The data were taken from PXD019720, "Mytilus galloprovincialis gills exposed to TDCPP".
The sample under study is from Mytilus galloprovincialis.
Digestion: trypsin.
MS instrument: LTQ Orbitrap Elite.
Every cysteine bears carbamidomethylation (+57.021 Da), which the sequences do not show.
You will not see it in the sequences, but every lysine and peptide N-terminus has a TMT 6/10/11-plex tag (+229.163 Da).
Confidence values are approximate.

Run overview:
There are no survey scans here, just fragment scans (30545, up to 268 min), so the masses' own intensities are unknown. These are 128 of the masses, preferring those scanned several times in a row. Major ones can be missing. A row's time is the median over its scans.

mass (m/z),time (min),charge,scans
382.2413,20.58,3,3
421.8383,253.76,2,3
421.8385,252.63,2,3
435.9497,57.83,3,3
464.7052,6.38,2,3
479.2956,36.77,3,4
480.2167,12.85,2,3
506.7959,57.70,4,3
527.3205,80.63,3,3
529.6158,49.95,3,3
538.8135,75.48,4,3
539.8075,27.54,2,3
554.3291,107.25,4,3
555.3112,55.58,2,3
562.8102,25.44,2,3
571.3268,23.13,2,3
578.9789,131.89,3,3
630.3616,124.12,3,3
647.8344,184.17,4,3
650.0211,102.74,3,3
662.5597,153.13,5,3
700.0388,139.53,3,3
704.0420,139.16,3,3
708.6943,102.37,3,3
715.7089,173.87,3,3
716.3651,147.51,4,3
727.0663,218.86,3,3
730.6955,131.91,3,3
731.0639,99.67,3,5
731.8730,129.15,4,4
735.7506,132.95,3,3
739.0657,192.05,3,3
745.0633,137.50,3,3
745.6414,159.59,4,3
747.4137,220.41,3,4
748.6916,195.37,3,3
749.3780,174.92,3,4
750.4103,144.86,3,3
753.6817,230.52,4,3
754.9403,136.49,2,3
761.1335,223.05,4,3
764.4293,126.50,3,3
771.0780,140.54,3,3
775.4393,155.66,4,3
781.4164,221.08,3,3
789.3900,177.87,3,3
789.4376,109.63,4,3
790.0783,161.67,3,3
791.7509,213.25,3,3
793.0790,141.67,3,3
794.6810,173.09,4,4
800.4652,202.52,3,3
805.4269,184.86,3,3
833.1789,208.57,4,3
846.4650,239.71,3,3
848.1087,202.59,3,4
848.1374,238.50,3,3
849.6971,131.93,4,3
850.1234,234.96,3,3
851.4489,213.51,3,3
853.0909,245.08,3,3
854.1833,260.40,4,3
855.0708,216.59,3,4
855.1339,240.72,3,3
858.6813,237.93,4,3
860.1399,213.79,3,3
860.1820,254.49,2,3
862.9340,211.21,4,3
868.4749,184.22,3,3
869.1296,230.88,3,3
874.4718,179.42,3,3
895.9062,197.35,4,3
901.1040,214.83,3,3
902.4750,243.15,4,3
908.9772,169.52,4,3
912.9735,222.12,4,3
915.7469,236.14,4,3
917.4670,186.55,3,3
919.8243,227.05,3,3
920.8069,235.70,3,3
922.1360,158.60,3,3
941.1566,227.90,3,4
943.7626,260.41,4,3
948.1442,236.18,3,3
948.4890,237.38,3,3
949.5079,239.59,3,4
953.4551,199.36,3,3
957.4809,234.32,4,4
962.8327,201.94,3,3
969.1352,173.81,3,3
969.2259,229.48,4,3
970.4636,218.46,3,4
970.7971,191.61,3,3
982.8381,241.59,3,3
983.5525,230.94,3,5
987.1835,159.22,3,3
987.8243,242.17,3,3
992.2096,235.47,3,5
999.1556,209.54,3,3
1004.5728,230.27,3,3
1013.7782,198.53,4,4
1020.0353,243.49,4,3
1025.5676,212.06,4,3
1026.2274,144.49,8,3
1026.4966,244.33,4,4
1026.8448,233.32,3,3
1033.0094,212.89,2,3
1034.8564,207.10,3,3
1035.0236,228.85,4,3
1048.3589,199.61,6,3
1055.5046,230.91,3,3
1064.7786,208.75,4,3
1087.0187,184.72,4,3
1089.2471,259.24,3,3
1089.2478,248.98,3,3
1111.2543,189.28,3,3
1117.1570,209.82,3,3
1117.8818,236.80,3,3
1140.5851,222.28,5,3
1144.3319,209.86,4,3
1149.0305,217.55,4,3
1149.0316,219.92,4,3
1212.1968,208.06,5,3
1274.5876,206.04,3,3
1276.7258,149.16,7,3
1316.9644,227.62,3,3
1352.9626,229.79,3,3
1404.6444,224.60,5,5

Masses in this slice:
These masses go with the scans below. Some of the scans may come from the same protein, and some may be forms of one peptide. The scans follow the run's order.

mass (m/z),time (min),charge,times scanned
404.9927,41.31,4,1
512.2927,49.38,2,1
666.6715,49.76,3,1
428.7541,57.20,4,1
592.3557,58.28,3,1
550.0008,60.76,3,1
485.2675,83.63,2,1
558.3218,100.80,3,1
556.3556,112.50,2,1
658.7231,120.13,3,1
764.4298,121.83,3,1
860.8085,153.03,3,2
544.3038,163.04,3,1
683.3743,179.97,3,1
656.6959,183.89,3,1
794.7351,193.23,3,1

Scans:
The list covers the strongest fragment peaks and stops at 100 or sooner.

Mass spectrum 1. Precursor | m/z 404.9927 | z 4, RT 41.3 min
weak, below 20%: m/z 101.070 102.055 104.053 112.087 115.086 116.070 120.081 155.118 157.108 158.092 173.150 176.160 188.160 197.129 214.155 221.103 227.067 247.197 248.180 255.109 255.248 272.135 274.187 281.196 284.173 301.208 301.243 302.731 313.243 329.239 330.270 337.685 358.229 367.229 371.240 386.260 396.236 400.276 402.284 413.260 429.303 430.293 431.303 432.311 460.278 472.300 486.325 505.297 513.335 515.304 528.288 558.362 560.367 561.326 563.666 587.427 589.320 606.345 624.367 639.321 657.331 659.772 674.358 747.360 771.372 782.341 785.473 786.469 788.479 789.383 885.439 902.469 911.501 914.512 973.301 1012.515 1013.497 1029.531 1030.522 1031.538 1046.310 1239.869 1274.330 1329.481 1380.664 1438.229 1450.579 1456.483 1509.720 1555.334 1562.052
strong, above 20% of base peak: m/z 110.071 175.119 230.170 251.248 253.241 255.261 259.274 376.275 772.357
Best candidate: KQIDEDRVR (prob. 99%)
Peak annotations:
ion	m/z
cleaved tag	230.170
y1	175.119
y6-NH3	772.357
y2	274.187
y4-NH3	528.288
y5-NH3	657.331
y3-NH3	413.260
y3	430.293
immonium E	102.055
y8-NH3	1013.497
y7-NH3	885.439
immonium R-NH3	112.087
immonium Q	101.070
b4 2+	472.300
y6	789.383
y5	674.358
y7	902.469
y6-H2O	771.372
y1-NH3	158.092
b1	587.427
y8	1030.522
y8-H2O	1012.515
y1-H2O	157.108
y5 2+	337.685

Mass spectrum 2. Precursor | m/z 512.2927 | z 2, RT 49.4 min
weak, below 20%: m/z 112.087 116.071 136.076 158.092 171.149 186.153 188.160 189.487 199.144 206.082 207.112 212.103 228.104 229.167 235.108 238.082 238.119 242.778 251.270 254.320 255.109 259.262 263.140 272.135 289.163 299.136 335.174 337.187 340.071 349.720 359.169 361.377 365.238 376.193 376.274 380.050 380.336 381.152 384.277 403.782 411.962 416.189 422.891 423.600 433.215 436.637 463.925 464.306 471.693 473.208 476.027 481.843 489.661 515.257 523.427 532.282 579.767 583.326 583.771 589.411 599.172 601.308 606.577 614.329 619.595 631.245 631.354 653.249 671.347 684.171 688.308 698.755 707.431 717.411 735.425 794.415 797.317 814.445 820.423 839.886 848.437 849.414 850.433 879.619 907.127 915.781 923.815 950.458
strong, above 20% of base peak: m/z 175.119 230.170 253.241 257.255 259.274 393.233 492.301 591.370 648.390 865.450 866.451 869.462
Best candidate: YVVGSNR (prob. 99%)
Peak annotations:
ion	m/z
cleaved tag	230.170
b2	492.301
y1	175.119
b4	648.390
b1	393.233
b3	591.370
y5	532.282
y6	631.354
a1	365.238
b5	735.425
y2-NH3	272.135
y1-NH3	158.092
y4	433.215
a2	464.306
immonium Y	136.076
y5-NH3	515.257
y4-NH3	416.189
y2	289.163
a5	707.431
immonium R-NH3	112.087
y3-NH3	359.169
b5-H2O	717.411
y3	376.193
y6-NH3	614.329

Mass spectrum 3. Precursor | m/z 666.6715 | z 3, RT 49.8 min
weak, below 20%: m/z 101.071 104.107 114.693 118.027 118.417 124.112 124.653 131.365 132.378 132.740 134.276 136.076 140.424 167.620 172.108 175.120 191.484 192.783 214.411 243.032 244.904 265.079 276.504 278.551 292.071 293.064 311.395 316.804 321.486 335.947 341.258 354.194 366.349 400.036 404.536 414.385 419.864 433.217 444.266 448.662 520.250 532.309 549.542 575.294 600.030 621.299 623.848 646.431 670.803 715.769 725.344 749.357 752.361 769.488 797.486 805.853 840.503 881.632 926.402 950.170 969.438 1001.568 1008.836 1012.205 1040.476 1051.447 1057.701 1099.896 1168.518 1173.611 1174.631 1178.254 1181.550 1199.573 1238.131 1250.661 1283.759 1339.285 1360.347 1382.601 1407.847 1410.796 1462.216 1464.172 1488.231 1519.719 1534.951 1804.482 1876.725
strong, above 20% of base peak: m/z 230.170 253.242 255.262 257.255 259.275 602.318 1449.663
Best candidate: YRPPSQAGYQTSGSNR (prob. 99%)
Peak annotations:
ion	m/z
y14	1449.663
cleaved tag	230.170
b2-NH3	532.309
y9	969.438
immonium Y	136.076
y6	621.299
y1	175.120
y10	1040.476
y7	749.357
y4	433.217
immonium Q	101.071
y5	520.250
y14 2+	725.344

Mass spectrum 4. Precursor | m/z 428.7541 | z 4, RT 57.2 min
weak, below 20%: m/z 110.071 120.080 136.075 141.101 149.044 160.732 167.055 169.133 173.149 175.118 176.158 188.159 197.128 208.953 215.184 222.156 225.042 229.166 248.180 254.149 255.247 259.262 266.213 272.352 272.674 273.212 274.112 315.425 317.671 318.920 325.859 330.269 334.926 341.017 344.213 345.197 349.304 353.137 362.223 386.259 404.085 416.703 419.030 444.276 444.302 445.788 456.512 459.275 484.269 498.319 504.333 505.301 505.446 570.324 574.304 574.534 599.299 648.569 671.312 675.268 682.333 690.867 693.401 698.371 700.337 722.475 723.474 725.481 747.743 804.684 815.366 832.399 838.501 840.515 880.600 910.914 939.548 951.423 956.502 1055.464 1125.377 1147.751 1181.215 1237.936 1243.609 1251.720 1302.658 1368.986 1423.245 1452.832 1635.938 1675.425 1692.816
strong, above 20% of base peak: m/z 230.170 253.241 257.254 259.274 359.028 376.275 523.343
Best candidate: DRDTDKFK (prob. 98%)
Peak annotations:
ion	m/z
cleaved tag	230.170
y1	376.275
y2	523.343
b3-NH3	599.299
b5	832.399
immonium F	120.080
b5-NH3	815.366
b1	345.197
y3	880.600
b2-NH3	484.269
b5 2+	416.703
y4 2+	498.319

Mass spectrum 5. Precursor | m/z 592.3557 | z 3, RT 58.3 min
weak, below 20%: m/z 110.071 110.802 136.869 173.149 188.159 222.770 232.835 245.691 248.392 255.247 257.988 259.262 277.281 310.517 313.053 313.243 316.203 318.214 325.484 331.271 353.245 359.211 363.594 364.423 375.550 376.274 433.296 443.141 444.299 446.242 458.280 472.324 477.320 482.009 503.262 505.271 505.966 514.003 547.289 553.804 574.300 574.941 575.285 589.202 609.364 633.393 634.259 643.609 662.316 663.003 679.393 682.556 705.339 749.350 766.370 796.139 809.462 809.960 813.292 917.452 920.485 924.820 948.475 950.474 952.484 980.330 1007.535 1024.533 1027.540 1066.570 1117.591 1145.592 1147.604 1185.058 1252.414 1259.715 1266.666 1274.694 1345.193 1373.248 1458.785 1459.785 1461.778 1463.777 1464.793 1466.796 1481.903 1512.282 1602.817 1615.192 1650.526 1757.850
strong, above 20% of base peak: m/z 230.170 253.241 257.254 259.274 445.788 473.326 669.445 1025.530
Best candidate: ESESSKPVPK (prob. 90%)
Peak annotations:
ion	m/z
y2	473.326
cleaved tag	230.170
y4	669.445
y1	376.274
b3	575.285
b1	359.211
b5	749.350
b4	662.316
b6 2+	553.804
b2	446.242
a3	547.289
Probable second peptide in the scan: SADAMTK, charge 2, m/z 591.33; its peaks: y2 477.320, b3 503.262, b4 574.300, y4 679.393, b5 705.339

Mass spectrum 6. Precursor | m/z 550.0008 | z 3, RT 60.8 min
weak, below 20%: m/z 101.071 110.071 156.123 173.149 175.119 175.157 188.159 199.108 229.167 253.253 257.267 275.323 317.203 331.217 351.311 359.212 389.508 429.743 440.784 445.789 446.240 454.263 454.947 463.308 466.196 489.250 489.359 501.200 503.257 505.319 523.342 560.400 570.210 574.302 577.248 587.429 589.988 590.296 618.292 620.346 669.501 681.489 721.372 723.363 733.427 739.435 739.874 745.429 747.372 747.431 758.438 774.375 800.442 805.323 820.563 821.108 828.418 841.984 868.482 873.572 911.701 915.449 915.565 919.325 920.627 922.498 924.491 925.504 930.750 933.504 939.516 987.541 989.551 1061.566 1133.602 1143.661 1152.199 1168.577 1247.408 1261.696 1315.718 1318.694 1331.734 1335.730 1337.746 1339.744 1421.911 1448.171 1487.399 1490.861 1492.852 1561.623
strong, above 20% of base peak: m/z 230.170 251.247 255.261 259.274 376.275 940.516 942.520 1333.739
Best candidate: KQAEIDEK (prob. 90%)
Peak annotations:
ion	m/z
cleaved tag	230.170
y1	376.275
y2	505.319
y3	620.346
y4	733.427
y6	933.504
y7	1061.566
b1	587.429
b4	915.565
b6	1143.661
immonium Q	101.071

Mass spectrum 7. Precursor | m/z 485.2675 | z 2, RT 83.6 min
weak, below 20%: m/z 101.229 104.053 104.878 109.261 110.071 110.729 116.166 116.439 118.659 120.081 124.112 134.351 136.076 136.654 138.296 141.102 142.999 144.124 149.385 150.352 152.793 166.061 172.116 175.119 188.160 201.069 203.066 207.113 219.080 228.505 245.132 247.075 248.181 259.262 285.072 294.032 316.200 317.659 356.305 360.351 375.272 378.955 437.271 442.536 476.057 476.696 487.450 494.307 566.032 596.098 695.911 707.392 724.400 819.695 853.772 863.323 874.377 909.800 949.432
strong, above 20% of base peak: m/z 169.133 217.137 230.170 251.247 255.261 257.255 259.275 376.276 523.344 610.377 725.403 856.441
Best candidate: none found

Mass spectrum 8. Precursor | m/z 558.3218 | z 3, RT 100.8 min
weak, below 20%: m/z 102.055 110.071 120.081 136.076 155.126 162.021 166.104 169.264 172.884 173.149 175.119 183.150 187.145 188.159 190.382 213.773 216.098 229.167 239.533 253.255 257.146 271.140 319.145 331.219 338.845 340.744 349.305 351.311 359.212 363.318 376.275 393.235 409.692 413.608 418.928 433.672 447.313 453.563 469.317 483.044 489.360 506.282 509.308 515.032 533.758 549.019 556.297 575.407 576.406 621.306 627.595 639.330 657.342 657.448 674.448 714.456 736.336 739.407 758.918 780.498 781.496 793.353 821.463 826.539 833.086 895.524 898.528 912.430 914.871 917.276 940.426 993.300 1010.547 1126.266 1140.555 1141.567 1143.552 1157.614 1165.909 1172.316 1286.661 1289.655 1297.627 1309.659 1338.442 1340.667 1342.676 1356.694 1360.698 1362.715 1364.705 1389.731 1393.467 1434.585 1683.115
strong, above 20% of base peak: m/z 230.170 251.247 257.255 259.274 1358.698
Best candidate: EFDDGFKK (prob. 90%)
Peak annotations:
ion	m/z
cleaved tag	230.170
b4	736.336
y1	376.275
b3	621.306
b1	359.212
b6	940.426
a1	331.219
b5	793.353
a6	912.430
immonium F	120.081
b2	506.282
immonium E	102.055
y4 2+	469.317

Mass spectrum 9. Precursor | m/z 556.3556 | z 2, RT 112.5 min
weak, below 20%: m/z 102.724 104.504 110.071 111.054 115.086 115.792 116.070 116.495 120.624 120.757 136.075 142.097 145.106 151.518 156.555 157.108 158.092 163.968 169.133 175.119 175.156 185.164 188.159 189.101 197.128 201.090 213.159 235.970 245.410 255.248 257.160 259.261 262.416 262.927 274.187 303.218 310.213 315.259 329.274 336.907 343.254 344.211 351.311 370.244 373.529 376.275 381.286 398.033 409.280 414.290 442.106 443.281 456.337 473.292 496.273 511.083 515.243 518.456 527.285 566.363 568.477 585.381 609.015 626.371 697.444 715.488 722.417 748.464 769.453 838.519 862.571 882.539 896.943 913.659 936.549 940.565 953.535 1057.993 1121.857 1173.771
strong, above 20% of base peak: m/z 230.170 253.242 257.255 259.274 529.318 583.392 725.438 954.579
Best candidate: LADPVLVR (prob. 99%)
Peak annotations:
ion	m/z
y5	583.392
b3	529.318
cleaved tag	230.170
b5	725.438
y1	175.119
b4	626.371
PV internal	197.128
b1	343.254
a5	697.444
PVL internal	310.213
a1	315.259
y7	769.453
b2	414.290
b6	838.519
y5-NH3	566.363
y3-NH3	370.244
y2-NH3	257.160
PV-CO internal	169.133
y2	274.187
VL-CO internal	185.164
y1-NH3	158.092
PVLV internal	409.280
VL internal	213.159
y1-H2O	157.108

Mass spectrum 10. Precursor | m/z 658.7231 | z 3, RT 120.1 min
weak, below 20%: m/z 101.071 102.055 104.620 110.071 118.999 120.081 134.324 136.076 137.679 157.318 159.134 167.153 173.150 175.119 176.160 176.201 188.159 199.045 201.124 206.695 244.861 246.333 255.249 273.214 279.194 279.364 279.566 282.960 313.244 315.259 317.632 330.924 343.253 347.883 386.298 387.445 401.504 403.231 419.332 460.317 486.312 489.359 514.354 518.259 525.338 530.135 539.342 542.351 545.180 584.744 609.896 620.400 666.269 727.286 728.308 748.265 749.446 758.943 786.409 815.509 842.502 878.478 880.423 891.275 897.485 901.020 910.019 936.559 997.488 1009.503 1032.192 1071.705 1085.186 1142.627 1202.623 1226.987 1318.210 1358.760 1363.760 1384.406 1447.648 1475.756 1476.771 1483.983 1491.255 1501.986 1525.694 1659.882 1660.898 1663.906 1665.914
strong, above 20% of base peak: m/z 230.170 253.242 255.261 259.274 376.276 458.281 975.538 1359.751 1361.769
Best candidate: LDPSKPEEMIK (prob. 99%)
Peak annotations:
ion	m/z
cleaved tag	230.170
b2	458.281
y6	975.538
y1	376.276
y3	620.400
y4	749.446
a1	315.259
b1	343.253
y2	489.359
PSK internal	542.351
y9 2+	758.943
y5	878.478
PSKPEE internal	897.485
immonium E	102.055

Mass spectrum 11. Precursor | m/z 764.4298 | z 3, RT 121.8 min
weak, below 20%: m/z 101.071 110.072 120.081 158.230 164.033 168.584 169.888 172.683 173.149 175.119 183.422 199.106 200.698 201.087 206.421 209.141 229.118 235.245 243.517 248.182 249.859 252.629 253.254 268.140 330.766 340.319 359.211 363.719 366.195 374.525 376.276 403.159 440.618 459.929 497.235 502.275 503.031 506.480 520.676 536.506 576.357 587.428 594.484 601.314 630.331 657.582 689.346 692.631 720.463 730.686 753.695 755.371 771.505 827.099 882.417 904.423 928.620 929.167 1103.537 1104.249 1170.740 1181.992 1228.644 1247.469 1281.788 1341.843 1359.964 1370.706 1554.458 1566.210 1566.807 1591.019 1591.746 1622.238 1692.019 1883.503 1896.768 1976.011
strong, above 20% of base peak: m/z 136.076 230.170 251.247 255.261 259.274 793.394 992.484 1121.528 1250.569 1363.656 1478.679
Best candidate: KLIDLEEAQYQAQQR (prob. 99%)
Peak annotations:
ion	m/z
cleaved tag	230.170
y11	1363.656
y12	1478.679
y9	1121.528
y8	992.484
y6	793.394
y10	1250.569
immonium Y	136.076
b4	928.620
y1	175.119
y4	502.275
immonium Q	101.071
y5	630.331
y13	1591.746
b6	1170.740
b1	587.428
y7-NH3	904.423
b7-H2O	1281.788

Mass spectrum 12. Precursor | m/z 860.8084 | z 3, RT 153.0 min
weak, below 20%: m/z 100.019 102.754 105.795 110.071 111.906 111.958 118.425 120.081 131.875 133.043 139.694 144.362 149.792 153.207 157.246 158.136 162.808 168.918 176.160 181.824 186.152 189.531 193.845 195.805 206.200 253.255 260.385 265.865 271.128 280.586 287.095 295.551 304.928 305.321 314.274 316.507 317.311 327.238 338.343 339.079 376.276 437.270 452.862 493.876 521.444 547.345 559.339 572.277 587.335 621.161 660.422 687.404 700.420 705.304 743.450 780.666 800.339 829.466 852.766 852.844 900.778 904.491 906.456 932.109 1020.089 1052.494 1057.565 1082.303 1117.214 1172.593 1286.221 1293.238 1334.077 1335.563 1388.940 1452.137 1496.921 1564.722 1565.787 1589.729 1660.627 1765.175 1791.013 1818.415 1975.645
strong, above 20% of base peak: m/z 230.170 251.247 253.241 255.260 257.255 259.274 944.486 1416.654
Best candidate: AGTQIEDIDEDFKNGLK (prob. 90%)
Peak annotations:
ion	m/z
cleaved tag	230.170
b7	944.486
b11	1416.654
y1	376.276
b4	587.335
b5	700.420
b8	1057.565
y4	660.422
immonium F	120.081
b6	829.466
b9	1172.593
a4	559.339

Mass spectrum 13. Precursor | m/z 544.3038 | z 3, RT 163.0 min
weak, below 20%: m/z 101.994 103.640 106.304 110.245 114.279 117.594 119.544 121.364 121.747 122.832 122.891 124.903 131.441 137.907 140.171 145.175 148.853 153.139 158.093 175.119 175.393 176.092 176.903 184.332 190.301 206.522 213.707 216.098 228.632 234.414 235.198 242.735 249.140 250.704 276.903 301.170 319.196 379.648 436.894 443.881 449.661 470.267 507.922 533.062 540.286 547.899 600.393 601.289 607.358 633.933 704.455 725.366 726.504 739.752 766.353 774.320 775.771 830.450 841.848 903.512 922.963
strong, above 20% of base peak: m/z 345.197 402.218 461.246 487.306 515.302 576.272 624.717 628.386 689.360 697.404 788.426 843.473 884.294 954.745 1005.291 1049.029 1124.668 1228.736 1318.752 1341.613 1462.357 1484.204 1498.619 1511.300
Best candidate: N[+0.9840]GILSQVLDQSAR (prob. 99%)
Peak annotations:
ion	m/z
b3	515.302
y6	689.360
a3	487.306
b4	628.386
y4	461.246
b6	843.473
y7	788.426
b5-H2O	697.404
b2	402.218
y5	576.272
b1	345.197
y1	175.119
a4	600.393
y1-NH3	158.093

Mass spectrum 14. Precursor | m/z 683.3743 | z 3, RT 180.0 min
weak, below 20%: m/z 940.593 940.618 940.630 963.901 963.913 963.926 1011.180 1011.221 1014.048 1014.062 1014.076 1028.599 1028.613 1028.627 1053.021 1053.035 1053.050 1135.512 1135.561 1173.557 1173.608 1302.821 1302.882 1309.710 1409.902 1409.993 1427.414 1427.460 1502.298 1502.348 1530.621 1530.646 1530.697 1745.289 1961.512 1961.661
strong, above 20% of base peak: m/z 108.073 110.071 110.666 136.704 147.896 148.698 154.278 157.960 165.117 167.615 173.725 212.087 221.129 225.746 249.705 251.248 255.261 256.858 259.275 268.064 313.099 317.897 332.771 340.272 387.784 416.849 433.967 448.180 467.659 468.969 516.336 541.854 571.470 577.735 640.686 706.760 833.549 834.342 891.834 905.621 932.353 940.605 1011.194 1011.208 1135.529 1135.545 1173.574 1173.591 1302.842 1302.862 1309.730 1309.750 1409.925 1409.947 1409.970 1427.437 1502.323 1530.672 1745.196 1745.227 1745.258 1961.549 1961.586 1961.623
Best candidate: no confident match

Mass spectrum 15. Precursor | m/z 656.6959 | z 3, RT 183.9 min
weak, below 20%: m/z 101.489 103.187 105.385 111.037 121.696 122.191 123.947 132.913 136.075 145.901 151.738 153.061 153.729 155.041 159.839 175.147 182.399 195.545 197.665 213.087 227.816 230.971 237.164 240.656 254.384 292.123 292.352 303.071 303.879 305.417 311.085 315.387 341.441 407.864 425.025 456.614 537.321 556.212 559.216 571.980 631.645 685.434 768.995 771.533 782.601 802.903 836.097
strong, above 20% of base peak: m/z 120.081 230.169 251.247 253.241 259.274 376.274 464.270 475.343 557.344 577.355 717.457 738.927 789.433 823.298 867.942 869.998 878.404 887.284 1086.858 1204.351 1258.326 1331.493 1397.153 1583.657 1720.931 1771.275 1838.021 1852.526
Best candidate: AYLPDFDAEELVK (prob. 99%)
Peak annotations:
ion	m/z
b5	789.433
b3	577.355
y2	475.343
immonium F	120.081
b2	464.270
cleaved tag	230.169
y1	376.274
immonium Y	136.075

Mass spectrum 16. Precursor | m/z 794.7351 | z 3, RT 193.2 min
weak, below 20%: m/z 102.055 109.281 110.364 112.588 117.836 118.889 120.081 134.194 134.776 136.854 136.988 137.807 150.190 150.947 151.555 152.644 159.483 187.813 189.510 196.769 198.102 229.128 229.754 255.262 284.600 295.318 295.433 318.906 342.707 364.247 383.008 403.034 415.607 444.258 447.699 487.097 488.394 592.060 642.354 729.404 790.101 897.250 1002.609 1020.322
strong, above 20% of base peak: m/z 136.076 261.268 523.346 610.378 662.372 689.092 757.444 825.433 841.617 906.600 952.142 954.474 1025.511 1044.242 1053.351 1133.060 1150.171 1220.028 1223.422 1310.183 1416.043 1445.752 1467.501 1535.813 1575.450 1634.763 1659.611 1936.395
Best candidate: AVFDYEAVEQDEFSFK (prob. 90%)
Peak annotations:
ion	m/z
b4	662.372
b7	1025.511
b6	954.474
y3	610.378
b5	825.433
immonium Y	136.076
y2	523.346
y4	757.444
immonium E	102.055
immonium F	120.081

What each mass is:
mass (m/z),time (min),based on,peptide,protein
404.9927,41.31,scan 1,KQIDEDRVR,Trichohyalin-plectin-homology domain-containing protein (A0A8B6CA14)
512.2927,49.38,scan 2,YVVGSNR,LDLR chaperone MESD (A0A8B6DAX4)
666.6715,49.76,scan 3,YRPPSQAGYQTSGSNR,Uncharacterized protein (A0A8B6BS24)
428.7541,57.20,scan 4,DRDTDKFK,Eukaryotic translation initiation factor 4H (A0A8B6C3A0)
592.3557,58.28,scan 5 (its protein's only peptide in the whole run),ESESSKPVPK,KATNB1 (rests on one peptide)
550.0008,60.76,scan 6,KQAEIDEK,Trichohyalin-plectin-homology domain-containing protein (A0A8B6CA14)
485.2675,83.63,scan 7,not assigned,-
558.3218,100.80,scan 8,EFDDGFKK,Protein kinase C and casein kinase substrate in neurons protein (A0A8B6CA66)
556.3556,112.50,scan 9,LADPVLVR,Protein kinase C and casein kinase substrate in neurons protein (A0A8B6CA66)
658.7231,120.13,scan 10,LDPSKPEEMIK,LDLR chaperone MESD (A0A8B6DAX4)
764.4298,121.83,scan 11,KLIDLEEAQYQAQQR,Trichohyalin-plectin-homology domain-containing protein (A0A8B6CA14)
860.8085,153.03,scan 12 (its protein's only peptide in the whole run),AGTQIEDIDEDFKNGLK,Calponin-homology (CH) domain-containing protein (A0A8B6EA34) (rests on one peptide)
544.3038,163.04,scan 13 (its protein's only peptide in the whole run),N[+0.9840]GILSQVLDQSAR,Programmed cell death protein 5 (A0A8B6E3F1) (rests on one peptide)
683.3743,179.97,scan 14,not assigned,-
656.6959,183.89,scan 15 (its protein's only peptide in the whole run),AYLPDFDAEELVK,Branched-chain-amino-acid aminotransferase (A0A8B6BGF5) (rests on one peptide)
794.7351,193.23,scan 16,AVFDYEAVEQDEFSFK,Protein kinase C and casein kinase substrate in neurons protein (A0A8B6CA66)

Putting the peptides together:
- Scans 1, 6 and 11: 3 peptides of Trichohyalin-plectin-homology domain-containing protein (MGAL_10B032297, A0A8B6CA14). These scans cover residues 56-64, 66-73 and 111-125 of its 552 residues.
- Scans 2 and 10: 2 peptides of LDLR chaperone MESD (MGAL_10B049479, A0A8B6DAX4). These scans cover residues 90-100 and 144-150 of its 240 residues.
- Scans 8, 9 and 16: 3 peptides of Protein kinase C and casein kinase substrate in neurons protein (MGAL_10B024475, A0A8B6CA66). These scans cover residues 128-135 and 518-541 of its 581 residues.